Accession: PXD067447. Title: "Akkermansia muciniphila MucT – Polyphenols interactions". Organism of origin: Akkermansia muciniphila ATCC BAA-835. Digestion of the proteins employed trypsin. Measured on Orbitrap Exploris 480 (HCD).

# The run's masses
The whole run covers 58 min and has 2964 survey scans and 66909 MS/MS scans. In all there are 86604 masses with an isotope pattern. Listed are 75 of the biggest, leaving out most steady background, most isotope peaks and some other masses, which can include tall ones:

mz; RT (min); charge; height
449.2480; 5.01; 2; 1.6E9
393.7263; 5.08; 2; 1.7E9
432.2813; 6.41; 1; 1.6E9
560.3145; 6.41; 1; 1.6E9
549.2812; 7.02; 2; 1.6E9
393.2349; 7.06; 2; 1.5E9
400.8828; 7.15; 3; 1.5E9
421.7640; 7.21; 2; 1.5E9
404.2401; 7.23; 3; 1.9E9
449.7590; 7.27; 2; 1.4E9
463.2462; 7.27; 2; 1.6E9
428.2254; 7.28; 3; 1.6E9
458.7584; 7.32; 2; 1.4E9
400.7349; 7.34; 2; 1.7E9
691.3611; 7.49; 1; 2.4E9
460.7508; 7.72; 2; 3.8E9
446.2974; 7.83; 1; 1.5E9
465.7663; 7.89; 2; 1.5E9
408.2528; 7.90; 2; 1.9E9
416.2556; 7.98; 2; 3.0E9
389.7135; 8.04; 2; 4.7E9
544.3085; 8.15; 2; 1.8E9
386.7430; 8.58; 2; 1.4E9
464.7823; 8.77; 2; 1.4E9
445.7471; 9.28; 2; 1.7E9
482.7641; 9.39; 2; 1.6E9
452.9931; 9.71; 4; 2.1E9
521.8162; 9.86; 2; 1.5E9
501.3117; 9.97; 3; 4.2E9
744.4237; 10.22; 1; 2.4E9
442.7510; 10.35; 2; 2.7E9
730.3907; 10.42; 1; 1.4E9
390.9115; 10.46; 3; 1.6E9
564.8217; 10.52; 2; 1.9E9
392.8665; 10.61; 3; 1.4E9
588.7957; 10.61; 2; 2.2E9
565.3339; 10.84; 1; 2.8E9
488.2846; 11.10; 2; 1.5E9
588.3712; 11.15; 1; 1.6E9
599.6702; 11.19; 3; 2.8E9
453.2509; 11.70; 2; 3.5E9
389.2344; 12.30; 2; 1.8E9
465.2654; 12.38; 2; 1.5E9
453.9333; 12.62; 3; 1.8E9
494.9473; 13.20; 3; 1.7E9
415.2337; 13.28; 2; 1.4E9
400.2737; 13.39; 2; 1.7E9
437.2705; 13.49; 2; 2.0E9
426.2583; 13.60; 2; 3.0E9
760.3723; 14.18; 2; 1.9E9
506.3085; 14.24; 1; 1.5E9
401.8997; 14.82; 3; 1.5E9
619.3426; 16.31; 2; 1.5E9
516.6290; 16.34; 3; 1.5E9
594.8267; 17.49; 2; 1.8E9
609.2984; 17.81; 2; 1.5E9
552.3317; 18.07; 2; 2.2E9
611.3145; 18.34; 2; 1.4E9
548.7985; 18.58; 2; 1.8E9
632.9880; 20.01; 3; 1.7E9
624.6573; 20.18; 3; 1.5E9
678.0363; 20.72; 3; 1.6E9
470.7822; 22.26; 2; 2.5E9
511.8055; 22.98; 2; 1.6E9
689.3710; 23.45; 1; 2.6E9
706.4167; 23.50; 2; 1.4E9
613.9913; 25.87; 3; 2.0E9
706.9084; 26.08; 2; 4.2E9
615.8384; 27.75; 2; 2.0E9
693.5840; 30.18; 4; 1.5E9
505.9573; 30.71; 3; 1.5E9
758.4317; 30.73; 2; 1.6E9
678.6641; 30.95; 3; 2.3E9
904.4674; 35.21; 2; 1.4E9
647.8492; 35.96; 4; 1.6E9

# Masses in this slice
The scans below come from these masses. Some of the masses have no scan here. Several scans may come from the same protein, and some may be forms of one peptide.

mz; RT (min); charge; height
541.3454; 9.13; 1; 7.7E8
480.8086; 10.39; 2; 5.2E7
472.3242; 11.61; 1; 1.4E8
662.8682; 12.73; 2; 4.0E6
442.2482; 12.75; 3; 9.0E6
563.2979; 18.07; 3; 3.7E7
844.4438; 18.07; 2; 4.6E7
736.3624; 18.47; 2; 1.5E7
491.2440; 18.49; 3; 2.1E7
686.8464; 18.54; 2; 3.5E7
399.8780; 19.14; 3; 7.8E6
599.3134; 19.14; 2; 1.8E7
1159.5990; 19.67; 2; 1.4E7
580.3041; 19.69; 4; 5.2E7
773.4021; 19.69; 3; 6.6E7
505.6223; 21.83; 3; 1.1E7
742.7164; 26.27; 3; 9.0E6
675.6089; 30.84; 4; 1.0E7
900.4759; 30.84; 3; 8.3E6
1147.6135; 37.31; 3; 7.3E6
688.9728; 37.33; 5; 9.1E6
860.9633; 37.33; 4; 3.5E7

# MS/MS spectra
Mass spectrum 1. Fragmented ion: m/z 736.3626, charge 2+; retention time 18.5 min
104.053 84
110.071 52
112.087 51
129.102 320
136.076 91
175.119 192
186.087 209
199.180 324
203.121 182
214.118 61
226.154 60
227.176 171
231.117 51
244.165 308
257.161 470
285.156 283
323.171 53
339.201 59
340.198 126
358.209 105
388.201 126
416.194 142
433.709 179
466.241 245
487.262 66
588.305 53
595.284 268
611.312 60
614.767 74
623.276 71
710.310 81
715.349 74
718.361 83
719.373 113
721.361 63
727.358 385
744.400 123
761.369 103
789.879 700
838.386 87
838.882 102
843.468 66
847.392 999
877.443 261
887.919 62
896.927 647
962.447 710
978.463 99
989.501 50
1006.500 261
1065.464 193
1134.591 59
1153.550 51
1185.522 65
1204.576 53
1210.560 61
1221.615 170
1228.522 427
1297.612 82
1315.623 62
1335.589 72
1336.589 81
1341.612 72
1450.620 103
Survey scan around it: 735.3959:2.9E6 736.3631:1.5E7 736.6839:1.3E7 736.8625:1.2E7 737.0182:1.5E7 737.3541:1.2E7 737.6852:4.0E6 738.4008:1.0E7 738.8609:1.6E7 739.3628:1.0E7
Peak labels: [(112.087, "Imm-R-NH3"), (136.076, "Imm-Y"), (175.119, "y1"), (199.180, "a2"), (227.176, "b2"), (433.709, "y7++"), (466.241, "y4"), (588.305, "b5-H2O"), (595.284, "y5"), (614.767, "y10-NH3++"), (623.276, "y10++"), (710.310, "y6"), (727.358, "p-H2O++"), (744.400, "b6-H2O"), (877.443, "b7"), (1065.464, "y9-NH3"), (1153.550, "b9"), (1228.522, "y10-NH3"), (1297.612, "b11"), (1341.612, "y11-NH3")]
Peptide: IIYSERDEFGSR
Probability: 0.99
Protein: Type III restriction protein res subunit (Amuc_1522, B2ULF6)

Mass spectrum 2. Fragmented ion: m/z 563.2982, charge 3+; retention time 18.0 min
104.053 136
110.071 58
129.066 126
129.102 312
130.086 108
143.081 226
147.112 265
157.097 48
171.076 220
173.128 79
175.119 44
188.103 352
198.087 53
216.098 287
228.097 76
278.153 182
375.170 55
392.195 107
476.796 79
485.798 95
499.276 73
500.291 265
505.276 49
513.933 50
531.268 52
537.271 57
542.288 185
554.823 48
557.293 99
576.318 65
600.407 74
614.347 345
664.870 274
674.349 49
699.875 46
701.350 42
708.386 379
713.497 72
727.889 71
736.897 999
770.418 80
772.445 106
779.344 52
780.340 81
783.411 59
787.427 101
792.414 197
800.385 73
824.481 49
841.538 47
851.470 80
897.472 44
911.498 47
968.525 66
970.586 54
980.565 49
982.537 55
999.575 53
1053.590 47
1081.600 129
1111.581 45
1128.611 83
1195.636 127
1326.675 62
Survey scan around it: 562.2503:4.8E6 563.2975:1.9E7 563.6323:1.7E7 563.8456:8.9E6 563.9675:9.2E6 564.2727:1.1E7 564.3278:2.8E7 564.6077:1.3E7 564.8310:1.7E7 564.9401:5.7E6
Peak labels: [(104.053, "Imm-M"), (129.102, "y1-H2O"), (130.086, "y1-NH3"), (147.112, "y1"), (188.103, "a2"), (198.087, "b2-H2O"), (216.098, "b2"), (278.153, "y2"), (375.170, "y3-NH3"), (392.195, "y3"), (500.291, "y9++"), (505.276, "y4"), (557.293, "p-H2O+++"), (576.318, "y5"), (614.347, "y11++"), (664.870, "y12++"), (699.875, "y13-NH3++"), (708.386, "y13++"), (727.889, "y14-H2O++"), (736.897, "y14++"), (772.445, "y7"), (787.427, "y15++"), (999.575, "y9"), (1111.581, "y10-NH3"), (1128.611, "y10")]
Peptide: NTGSTVEARPVALNMK
Probability: 0.99
Protein: Redoxin domain protein (Amuc_0378, B2UNA5)

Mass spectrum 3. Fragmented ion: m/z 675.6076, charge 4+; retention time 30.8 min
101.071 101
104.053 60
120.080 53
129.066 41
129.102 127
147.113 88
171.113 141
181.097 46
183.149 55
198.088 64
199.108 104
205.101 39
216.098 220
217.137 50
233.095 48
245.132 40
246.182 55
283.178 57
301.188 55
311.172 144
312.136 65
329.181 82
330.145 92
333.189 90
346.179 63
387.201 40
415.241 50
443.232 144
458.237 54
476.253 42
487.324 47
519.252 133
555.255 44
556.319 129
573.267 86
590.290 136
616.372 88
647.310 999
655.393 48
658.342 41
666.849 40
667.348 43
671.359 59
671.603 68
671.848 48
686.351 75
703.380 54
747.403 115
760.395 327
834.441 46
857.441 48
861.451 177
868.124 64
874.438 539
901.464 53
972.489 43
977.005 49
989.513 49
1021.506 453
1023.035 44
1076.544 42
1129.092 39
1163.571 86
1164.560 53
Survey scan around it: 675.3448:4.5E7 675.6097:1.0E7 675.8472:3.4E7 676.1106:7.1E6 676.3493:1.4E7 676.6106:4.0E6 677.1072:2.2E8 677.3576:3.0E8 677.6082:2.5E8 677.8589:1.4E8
Peak labels: [(101.071, "Imm-Q"), (104.053, "Imm-M"), (129.102, "y1-H2O"), (147.113, "y1"), (171.113, "a2"), (181.097, "b2-H2O"), (199.108, "b2"), (246.182, "y2"), (283.178, "int GKP"), (311.172, "int IQS-H2O"), (312.136, "b3-H2O"), (329.181, "int IQS"), (330.145, "b3"), (346.179, "int TMI"), (443.232, "b4"), (487.324, "y4"), (556.319, "b5"), (616.372, "y5"), (655.393, "b6"), (671.359, "p-NH3++++"), (747.403, "y6"), (834.441, "y22+++"), (861.451, "y7"), (868.124, "y23+++"), (901.464, "y16++"), (972.489, "y8-NH3"), (977.005, "b18++"), (989.513, "y8"), (1023.035, "y18++"), (1076.544, "y9"), (1129.092, "y20++"), (1163.571, "y10")]
Peptide: PTMILVDKDGKPIQSSQNMEQLVK
Probability: 0.99
Protein: Redoxin domain protein (Amuc_0378, B2UNA5)

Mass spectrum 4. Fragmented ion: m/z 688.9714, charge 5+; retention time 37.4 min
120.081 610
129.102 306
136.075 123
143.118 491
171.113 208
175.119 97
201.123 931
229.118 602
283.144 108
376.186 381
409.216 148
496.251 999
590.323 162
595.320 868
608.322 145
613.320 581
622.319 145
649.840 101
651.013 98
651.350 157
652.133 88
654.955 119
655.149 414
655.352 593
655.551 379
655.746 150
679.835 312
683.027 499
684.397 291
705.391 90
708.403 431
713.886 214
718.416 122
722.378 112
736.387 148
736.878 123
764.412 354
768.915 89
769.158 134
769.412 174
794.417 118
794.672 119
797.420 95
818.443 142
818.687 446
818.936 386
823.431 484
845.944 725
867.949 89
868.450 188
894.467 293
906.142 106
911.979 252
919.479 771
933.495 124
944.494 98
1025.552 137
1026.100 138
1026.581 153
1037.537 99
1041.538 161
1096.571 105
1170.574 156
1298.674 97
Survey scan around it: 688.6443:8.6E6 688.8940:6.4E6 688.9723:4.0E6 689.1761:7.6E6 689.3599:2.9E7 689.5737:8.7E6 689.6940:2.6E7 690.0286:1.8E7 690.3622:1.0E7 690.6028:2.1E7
Peak labels: [(143.118, "a2"), (171.113, "b2"), (175.119, "y1"), (590.323, "y6"), (595.320, "b6-H2O"), (651.350, "y12-NH3++"), (708.403, "b7-H2O"), (718.416, "y7"), (867.949, "y16++")]
Peptide: GIPTMILVDKDGKPIQSSQNMEQLVKAIGSSR
Probability: 0.60
Other possibilities: another sequence or form - 0.40
Protein: Redoxin domain protein (Amuc_0378, B2UNA5), if the peptide is right
Probable co-eluting peptide: DLFYTKKEFADLVSYAR, charge 3, m/z 689.36; its peaks: b2 229.118, b3 376.186, y3 409.216, y4 496.251, y7 823.431, y8 894.467, y9 1041.538, y10 1170.574, y11 1298.674

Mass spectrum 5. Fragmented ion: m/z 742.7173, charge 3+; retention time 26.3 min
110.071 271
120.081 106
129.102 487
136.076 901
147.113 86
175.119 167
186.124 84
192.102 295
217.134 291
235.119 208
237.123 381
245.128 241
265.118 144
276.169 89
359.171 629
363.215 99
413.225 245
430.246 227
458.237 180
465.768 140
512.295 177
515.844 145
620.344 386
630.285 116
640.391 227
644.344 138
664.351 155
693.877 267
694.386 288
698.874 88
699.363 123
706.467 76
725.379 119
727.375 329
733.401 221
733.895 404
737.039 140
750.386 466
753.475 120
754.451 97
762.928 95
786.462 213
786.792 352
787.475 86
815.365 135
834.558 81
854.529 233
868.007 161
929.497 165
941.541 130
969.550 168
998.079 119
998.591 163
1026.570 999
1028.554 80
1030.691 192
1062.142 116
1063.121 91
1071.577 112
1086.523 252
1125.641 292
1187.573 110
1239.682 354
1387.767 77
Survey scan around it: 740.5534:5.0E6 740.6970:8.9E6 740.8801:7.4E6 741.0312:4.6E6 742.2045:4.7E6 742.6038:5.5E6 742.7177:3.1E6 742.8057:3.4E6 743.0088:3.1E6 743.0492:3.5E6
Peak labels: [(175.119, "y1"), (465.768, "y7++"), (644.344, "y10++"), (727.375, "b7"), (737.039, "p-NH3+++"), (750.386, "y12++")]
Peptide: RGEVIGDPDELDMQRVQIR
Probability: 0.60
Other possibilities: another sequence or form - 0.40
Protein: Type III restriction protein res subunit (Amuc_1522, B2ULF6), if the peptide is right

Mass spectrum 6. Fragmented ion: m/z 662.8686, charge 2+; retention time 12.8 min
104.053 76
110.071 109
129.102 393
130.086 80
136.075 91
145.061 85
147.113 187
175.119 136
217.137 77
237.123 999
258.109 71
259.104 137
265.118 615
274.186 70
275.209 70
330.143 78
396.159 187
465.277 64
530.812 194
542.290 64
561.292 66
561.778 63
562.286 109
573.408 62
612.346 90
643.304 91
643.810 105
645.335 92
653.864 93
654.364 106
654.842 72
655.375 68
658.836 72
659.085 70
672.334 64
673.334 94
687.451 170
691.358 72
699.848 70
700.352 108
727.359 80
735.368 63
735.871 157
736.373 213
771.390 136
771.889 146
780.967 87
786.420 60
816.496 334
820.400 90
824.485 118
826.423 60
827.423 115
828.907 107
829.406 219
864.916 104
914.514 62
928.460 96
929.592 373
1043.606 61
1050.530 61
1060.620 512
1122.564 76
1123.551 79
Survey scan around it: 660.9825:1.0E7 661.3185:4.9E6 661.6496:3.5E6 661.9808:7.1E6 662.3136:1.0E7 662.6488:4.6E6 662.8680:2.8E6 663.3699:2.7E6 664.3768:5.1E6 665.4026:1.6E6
Peak labels: [(104.053, "Imm-M"), (129.102, "y1-H2O"), (130.086, "y1-NH3"), (136.075, "Imm-Y"), (147.113, "y1"), (237.123, "a2"), (265.118, "b2"), (275.209, "y2"), (396.159, "b3"), (530.812, "y9++"), (573.408, "y5"), (612.346, "y10++"), (653.864, "p-H2O++"), (654.364, "p-NH3++"), (687.451, "y6"), (816.496, "y7"), (1043.606, "y9-NH3"), (1050.530, "b9"), (1060.620, "y9")]
Peptide: TYMLENGKLKK
Probability: 0.99
Protein: Redoxin domain protein (Amuc_0378, B2UNA5)

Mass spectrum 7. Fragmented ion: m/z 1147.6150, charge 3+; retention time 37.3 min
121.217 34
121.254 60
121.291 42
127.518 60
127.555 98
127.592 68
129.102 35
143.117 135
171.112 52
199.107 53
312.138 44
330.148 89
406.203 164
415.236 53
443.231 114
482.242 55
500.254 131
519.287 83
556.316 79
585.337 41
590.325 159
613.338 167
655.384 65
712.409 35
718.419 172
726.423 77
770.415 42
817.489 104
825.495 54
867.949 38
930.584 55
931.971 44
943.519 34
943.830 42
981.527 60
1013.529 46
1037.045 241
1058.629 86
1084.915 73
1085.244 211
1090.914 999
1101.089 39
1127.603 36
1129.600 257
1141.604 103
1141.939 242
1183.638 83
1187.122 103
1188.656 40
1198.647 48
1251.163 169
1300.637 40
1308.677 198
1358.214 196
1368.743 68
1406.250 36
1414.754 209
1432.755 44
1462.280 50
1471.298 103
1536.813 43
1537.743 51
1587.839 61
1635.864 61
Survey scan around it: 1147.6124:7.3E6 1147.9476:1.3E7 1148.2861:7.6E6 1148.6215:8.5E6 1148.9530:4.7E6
Peak labels: [(143.117, "a2"), (171.112, "b2"), (199.107, "int PT"), (312.138, "int PTM-H2O"), (330.148, "int PTM"), (406.203, "y4"), (443.231, "int IPTM"), (482.242, "b5-H2O"), (500.254, "b5"), (519.287, "y5"), (556.316, "int PTMIL"), (585.337, "y11-H2O++"), (590.325, "y6"), (613.338, "b6"), (655.384, "int PTMILV"), (718.419, "y7"), (726.423, "b7"), (817.489, "y8"), (825.495, "b8"), (867.949, "y16++"), (930.584, "y9"), (931.971, "y17++"), (1037.045, "y19++"), (1058.629, "y10"), (1090.914, "y30+++"), (1101.089, "y20++"), (1129.600, "y21++"), (1141.604, "p-H2O+++"), (1141.939, "p-NH3+++"), (1183.638, "b11"), (1187.122, "y22++"), (1251.163, "y23++"), (1308.677, "y24++"), (1358.214, "y25++"), (1368.743, "b13"), (1406.250, "y26-NH3++"), (1414.754, "y26++"), (1432.755, "y13"), (1462.280, "y27-H2O++"), (1471.298, "y27++"), (1536.813, "y28++"), (1635.864, "y30++")]
Peptide: GIPTMILVDKDGKPIQSSQNMEQLVKAIGSSR
Probability: 0.99
Protein: Redoxin domain protein (Amuc_0378, B2UNA5)

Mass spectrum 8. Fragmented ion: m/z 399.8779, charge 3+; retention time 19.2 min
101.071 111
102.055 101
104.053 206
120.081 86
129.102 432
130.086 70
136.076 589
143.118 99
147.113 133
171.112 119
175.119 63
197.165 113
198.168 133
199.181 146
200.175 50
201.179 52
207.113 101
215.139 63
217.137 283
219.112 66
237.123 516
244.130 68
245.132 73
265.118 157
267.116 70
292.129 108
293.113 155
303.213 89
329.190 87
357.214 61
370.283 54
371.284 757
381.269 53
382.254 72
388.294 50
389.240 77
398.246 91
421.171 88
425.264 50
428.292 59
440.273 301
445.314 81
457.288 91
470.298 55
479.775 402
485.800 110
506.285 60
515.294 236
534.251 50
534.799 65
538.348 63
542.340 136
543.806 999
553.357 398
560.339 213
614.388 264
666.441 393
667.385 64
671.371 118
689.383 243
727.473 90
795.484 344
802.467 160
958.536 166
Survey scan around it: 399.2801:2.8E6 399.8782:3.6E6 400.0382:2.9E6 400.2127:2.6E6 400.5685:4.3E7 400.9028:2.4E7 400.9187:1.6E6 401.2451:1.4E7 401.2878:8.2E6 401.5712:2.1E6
Relative to scan 6, this peptide measures about 127.11 Da lighter. Recurring here: that scan's b2 and y1. Moved by the same mass: that scan's y6 to 560.339 (y5 here), y7 to 689.383 (y6 here).
Peak labels: [(102.055, "Imm-E"), (104.053, "Imm-M"), (129.102, "y1-H2O"), (130.086, "y1-NH3"), (136.076, "Imm-Y"), (147.113, "y1"), (237.123, "a2"), (265.118, "b2"), (370.283, "y3-H2O"), (388.294, "y3"), (445.314, "y4"), (560.339, "y5"), (671.371, "y6-H2O"), (689.383, "y6"), (802.467, "y7")]
Peptide: TYMLEN(deam)GKLK
Probability: 0.99
Protein: Redoxin domain protein (Amuc_0378, B2UNA5)

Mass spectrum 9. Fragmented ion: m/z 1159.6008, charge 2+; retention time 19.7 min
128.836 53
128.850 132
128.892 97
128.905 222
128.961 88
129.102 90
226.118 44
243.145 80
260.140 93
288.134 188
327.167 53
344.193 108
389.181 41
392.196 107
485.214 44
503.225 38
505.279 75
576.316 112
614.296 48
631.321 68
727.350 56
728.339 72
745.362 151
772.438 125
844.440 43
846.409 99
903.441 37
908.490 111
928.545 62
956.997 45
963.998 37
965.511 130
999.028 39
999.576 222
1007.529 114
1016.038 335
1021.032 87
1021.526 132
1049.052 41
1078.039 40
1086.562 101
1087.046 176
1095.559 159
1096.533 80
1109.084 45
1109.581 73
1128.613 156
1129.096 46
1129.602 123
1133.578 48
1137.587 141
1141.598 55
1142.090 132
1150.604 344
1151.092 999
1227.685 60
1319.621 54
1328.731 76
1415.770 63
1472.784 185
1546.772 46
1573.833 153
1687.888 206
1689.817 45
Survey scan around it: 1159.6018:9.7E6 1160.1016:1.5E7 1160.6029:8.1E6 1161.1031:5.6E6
Compared with scan 2, this peptide measures about 630.31 Da heavier. Recurring here: scan 2's y3, y4, y5, y7, y9 and y10. Shifted by that mass: that scan's b2 to 846.409 (b7 here).
Peak labels: [(129.102, "y1-H2O"), (243.145, "int NK"), (260.140, "a2"), (288.134, "b2"), (344.193, "int TNK"), (389.181, "b3"), (392.196, "y3"), (485.214, "b4-H2O"), (503.225, "b4"), (505.279, "y4"), (576.316, "y5"), (614.296, "b5-NH3"), (631.321, "b5"), (727.350, "b6-H2O"), (728.339, "b6-NH3"), (745.362, "b6"), (772.438, "y7"), (844.440, "y16++"), (846.409, "b7"), (903.441, "b8"), (908.490, "y17++"), (928.545, "y8"), (956.997, "y18-NH3++"), (963.998, "b18++"), (965.511, "y18++"), (999.576, "y9"), (1007.529, "y19-NH3++"), (1016.038, "y19++"), (1021.032, "b19++"), (1021.526, "b19++ isotope"), (1078.039, "b20-NH3++"), (1109.084, "y20++"), (1109.581, "y20++ isotope"), (1128.613, "y10"), (1150.604, "p-H2O++"), (1151.092, "p-NH3++"), (1227.685, "y11"), (1319.621, "b12"), (1328.731, "y12"), (1415.770, "y13"), (1472.784, "y14"), (1546.772, "b14"), (1573.833, "y15"), (1687.888, "y16")]
Peptide: TWTNKNTGSTVEARPVALNMK
Probability: 0.99
Protein: Redoxin domain protein (Amuc_0378, B2UNA5)

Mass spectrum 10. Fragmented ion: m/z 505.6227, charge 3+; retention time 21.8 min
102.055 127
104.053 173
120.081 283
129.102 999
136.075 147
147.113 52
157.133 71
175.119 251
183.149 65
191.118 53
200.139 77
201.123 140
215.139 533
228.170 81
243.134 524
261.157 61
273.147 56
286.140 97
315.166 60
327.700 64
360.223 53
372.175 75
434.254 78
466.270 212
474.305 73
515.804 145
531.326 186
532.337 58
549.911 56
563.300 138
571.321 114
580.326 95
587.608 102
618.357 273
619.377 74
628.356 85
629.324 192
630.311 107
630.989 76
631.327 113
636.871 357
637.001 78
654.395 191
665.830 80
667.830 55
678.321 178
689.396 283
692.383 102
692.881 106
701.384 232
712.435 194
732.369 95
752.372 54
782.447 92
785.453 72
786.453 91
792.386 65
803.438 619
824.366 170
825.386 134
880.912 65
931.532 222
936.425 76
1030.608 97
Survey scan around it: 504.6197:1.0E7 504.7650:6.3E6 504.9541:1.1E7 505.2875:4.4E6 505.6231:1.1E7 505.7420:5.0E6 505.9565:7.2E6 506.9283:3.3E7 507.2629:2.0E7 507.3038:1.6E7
Peak labels: [(102.055, "Imm-E"), (175.119, "y1"), (201.123, "int SI"), (215.139, "a2"), (228.170, "int VK"), (243.134, "b2"), (372.175, "int ELE"), (466.270, "y9++"), (474.305, "y4"), (515.804, "y10++"), (531.326, "y5"), (571.321, "y11-H2O++"), (580.326, "y11++"), (618.357, "y6"), (628.356, "y12-NH3++"), (636.871, "y12++"), (689.396, "y7"), (692.383, "y13-H2O++"), (692.881, "y13-NH3++"), (701.384, "y13++"), (803.438, "y8"), (931.532, "y9"), (1030.608, "y10")]
Peptide: IELEVKNASGSIVR
Probability: 0.99
Protein: Type III restriction protein res subunit (Amuc_1522, B2ULF6)

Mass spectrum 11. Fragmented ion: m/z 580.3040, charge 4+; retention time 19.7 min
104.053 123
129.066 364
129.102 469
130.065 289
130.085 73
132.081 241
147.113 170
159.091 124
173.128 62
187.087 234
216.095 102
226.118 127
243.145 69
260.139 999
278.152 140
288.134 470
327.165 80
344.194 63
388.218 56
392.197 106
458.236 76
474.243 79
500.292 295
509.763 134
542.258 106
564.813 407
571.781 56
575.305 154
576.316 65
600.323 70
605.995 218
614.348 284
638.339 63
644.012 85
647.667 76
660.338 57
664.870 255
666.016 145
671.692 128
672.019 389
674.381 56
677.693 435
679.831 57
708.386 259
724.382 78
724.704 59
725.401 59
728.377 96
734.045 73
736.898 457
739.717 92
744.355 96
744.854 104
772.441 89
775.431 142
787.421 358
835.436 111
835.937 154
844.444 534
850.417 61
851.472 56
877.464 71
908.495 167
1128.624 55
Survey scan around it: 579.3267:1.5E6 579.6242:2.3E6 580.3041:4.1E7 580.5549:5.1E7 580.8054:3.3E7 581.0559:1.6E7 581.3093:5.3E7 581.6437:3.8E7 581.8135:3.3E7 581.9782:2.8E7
Same neutral mass as scan 9, in a different charge state and at about the same time. Recurring here: that scan's b2, y3, y5, y7, y10, y16++ and y17++.
Peak labels: [(104.053, "Imm-M"), (129.102, "y1-H2O"), (130.085, "y1-NH3"), (147.113, "y1"), (159.091, "Imm-W"), (243.145, "int NK"), (260.139, "a2"), (278.152, "y2"), (288.134, "b2"), (344.194, "int TNK"), (392.197, "y3"), (458.236, "int TNKN"), (500.292, "y9++"), (564.813, "y10++"), (576.316, "y5"), (605.995, "y17+++"), (614.348, "y11++"), (644.012, "y18+++"), (664.870, "y12++"), (677.693, "y19+++"), (708.386, "y13++"), (724.704, "b20+++"), (728.377, "y14-NH3++"), (736.898, "y14++"), (739.717, "y20+++"), (772.441, "y7"), (787.421, "y15++"), (835.436, "y16-H2O++"), (835.937, "y16-NH3++"), (844.444, "y16++"), (908.495, "y17++"), (1128.624, "y10")]
Peptide: TWTNKNTGSTVEARPVALNMK
Probability: 0.99
Protein: Redoxin domain protein (Amuc_0378, B2UNA5)

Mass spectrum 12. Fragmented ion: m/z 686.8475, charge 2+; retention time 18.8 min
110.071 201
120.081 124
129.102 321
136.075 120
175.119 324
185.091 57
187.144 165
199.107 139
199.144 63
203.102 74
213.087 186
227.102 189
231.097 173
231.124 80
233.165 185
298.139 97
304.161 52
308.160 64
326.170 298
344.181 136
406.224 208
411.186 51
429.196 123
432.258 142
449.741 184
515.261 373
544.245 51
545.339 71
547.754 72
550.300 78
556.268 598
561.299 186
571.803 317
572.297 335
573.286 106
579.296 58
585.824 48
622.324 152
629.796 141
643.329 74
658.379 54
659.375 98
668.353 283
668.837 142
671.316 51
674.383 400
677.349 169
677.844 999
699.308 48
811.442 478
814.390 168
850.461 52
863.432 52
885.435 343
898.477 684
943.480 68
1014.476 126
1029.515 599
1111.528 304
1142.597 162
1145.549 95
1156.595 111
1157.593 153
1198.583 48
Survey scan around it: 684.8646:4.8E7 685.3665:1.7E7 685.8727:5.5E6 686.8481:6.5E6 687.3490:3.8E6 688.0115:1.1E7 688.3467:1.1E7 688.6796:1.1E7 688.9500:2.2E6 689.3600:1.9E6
Peak labels: [(110.071, "Imm-H"), (175.119, "y1"), (203.102, "a2"), (213.087, "b2-H2O"), (231.097, "b2"), (304.161, "y2"), (326.170, "b3-H2O"), (344.181, "b3"), (406.224, "y6++"), (432.258, "y3"), (449.741, "y7++"), (515.261, "y8++"), (544.245, "b5-H2O"), (561.299, "y4"), (571.803, "y9++"), (622.324, "y10++"), (671.316, "a6"), (674.383, "y5"), (677.844, "p-H2O++"), (699.308, "b6"), (811.442, "y6"), (898.477, "y7"), (1029.515, "y8"), (1142.597, "y9"), (1198.583, "b10")]
Peptide: ETIMSHLEKER
Probability: 0.99
Protein: Type III restriction protein res subunit (Amuc_1522, B2ULF6)

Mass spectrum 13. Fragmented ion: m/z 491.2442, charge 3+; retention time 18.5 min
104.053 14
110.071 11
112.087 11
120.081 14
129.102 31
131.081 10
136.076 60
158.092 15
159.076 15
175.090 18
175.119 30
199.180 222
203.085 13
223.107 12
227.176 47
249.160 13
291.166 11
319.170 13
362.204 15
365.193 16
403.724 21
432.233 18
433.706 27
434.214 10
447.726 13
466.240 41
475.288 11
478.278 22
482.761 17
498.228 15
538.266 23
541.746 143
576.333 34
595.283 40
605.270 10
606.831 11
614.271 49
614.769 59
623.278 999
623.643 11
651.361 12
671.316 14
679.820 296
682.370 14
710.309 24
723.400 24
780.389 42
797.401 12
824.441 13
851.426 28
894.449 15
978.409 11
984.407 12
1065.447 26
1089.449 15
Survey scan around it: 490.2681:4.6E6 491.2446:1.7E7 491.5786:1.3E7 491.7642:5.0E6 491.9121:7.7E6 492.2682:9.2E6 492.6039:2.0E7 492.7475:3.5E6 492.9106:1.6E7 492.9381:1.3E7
Same neutral mass as scan 1, at another charge and at about the same time. Shared peaks include scan 1's b2, y1, y4, y5, y6, y7++ and y10++.
Peak labels: [(112.087, "Imm-R-NH3"), (120.081, "Imm-F"), (136.076, "Imm-Y"), (158.092, "y1-NH3"), (175.119, "y1"), (199.180, "a2"), (227.176, "b2"), (319.170, "y3"), (433.706, "y7++"), (466.240, "y4"), (498.228, "y8++"), (541.746, "y9++"), (595.283, "y5"), (614.271, "y10-H2O++"), (614.769, "y10-NH3++"), (623.278, "y10++"), (679.820, "y11++"), (710.309, "y6")]
Peptide: IIYSERDEFGSR
Probability: 0.99
Protein: Type III restriction protein res subunit (Amuc_1522, B2ULF6)
Probable co-eluting peptide: HGVALTPDGPMHIK, charge 3, m/z 491.60; its peaks: b4 365.193, b5 478.278, y6 682.370, y7 797.401, y8 894.449

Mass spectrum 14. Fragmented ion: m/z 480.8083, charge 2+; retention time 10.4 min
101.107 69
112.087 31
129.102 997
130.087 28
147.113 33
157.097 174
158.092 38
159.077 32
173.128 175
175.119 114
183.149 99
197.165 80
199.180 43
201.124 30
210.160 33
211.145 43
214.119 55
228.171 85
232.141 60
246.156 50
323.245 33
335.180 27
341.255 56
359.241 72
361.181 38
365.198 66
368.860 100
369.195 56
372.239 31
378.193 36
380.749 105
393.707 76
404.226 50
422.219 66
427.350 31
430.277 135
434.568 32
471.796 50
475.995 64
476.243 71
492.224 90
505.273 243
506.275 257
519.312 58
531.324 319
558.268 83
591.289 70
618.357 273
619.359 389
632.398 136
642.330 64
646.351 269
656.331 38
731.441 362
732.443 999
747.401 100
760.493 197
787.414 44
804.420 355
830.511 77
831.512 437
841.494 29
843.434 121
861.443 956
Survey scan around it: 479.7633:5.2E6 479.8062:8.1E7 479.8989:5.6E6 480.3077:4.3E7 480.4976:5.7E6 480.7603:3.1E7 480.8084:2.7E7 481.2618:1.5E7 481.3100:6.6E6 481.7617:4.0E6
Peak labels: [(101.107, "Imm-K"), (129.102, "y1-H2O"), (130.087, "y1-NH3"), (147.113, "y1"), (173.128, "a2"), (201.124, "b2"), (372.239, "b7++"), (380.749, "y7++"), (430.277, "y8++"), (471.796, "p-H2O++"), (519.312, "y5"), (632.398, "y6"), (760.493, "y7")]
Peptide: TVKLVTTAK
Probability: 0.90
Protein: Redoxin domain protein (Amuc_0378, B2UNA5)
Probable co-eluting peptide: VGGTDTAIAR, charge 2, m/z 480.76; its peaks: b2 157.097, y1 175.119, b3 214.119, y2 246.156, y3 359.241, y5 531.324, y6 646.351, y7 747.401, y8 804.420, y9 861.443

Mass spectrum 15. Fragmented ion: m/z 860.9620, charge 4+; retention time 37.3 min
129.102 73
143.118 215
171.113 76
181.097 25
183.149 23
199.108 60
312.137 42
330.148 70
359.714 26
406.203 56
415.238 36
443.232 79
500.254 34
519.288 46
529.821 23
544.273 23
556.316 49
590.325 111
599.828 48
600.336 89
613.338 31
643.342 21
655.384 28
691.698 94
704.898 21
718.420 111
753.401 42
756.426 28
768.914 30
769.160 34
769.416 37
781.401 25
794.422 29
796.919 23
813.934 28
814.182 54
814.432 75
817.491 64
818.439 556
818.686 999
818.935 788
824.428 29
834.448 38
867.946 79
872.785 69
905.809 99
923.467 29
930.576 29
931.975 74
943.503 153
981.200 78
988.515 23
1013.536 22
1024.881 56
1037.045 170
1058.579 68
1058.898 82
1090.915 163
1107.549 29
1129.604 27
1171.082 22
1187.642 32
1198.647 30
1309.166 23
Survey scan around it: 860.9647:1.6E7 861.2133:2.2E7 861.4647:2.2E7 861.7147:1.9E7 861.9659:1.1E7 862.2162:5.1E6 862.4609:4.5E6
The same neutral mass as scan 7, at another charge and at about the same time. Recurring here: scan 7's y7, y8, y9, y16++, y17++, y19++, y21++ and y30+++.
Peak labels: [(143.118, "a2"), (171.113, "b2"), (312.137, "int PTM-H2O"), (330.148, "int PTM"), (359.714, "y7++"), (406.203, "y4"), (443.232, "int IPTM"), (500.254, "b5"), (519.288, "y5"), (529.821, "y10++"), (556.316, "int PTMIL"), (590.325, "y6"), (613.338, "b6"), (655.384, "int PTMILV"), (691.698, "y19+++"), (718.420, "y7"), (753.401, "y21+++"), (817.491, "y8"), (818.439, "y30++++"), (818.686, "y30++++ isotope"), (818.935, "y30++++ 2nd isotope"), (824.428, "y15++"), (834.448, "y23+++"), (867.946, "y16++"), (872.785, "y24+++"), (905.809, "y25+++"), (923.467, "y17-NH3++"), (930.576, "y9"), (931.975, "y17++"), (943.503, "y26+++"), (981.200, "y27+++"), (988.515, "y18++"), (1024.881, "y28+++"), (1037.045, "y19++"), (1090.915, "y30+++"), (1129.604, "y21++")]
Peptide: GIPTMILVDKDGKPIQSSQNMEQLVKAIGSSR
Probability: 0.99
Protein: Redoxin domain protein (Amuc_0378, B2UNA5)

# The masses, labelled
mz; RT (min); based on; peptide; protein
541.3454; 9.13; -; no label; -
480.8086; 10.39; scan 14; TVKLVTTAK; Redoxin domain protein (B2UNA5)
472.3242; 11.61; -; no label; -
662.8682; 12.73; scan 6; TYMLENGKLKK; Redoxin domain protein (B2UNA5)
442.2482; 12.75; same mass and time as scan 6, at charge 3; TYMLENGKLKK; Redoxin domain protein (B2UNA5)
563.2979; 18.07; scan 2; NTGSTVEARPVALNMK; Redoxin domain protein (B2UNA5)
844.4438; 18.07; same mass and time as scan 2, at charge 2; NTGSTVEARPVALNMK; Redoxin domain protein (B2UNA5)
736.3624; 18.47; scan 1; IIYSERDEFGSR; Type III restriction protein res subunit (B2ULF6)
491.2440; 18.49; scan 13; IIYSERDEFGSR; Type III restriction protein res subunit (B2ULF6)
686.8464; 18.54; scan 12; ETIMSHLEKER; Type III restriction protein res subunit (B2ULF6)
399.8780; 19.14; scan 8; TYMLEN(deam)GKLK; Redoxin domain protein (B2UNA5)
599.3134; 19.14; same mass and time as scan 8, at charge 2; TYMLEN(deam)GKLK; Redoxin domain protein (B2UNA5)
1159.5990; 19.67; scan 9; TWTNKNTGSTVEARPVALNMK; Redoxin domain protein (B2UNA5)
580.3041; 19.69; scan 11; TWTNKNTGSTVEARPVALNMK; Redoxin domain protein (B2UNA5)
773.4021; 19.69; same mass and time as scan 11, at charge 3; TWTNKNTGSTVEARPVALNMK; Redoxin domain protein (B2UNA5)
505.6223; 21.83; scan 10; IELEVKNASGSIVR; Type III restriction protein res subunit (B2ULF6)
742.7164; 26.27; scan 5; RGEVIGDPDELDMQRVQIR (uncertain); Type III restriction protein res subunit (B2ULF6), if the peptide is right
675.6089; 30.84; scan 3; PTMILVDKDGKPIQSSQNMEQLVK; Redoxin domain protein (B2UNA5)
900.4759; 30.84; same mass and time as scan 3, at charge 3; PTMILVDKDGKPIQSSQNMEQLVK; Redoxin domain protein (B2UNA5)
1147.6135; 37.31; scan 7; GIPTMILVDKDGKPIQSSQNMEQLVKAIGSSR; Redoxin domain protein (B2UNA5)
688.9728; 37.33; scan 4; GIPTMILVDKDGKPIQSSQNMEQLVKAIGSSR (uncertain); Redoxin domain protein (B2UNA5), if the peptide is right
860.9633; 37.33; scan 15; GIPTMILVDKDGKPIQSSQNMEQLVKAIGSSR; Redoxin domain protein (B2UNA5)

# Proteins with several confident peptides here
- Scans 1, 10, 12 and 13: 3 peptides of Type III restriction protein res subunit (Amuc_1522, B2ULF6). These scans cover residues 202-213, 316-329 and 392-402 of its 1008 residues. Scan 5 may belong here too.
- Scans 2, 3, 6, 7, 8, 9, 11, 14 and 15: 7 peptides of Redoxin domain protein (Amuc_0378, B2UNA5). These scans cover residues 22-51, 99-109 and 196-227 of its 230 residues. Scan 4 may belong here too.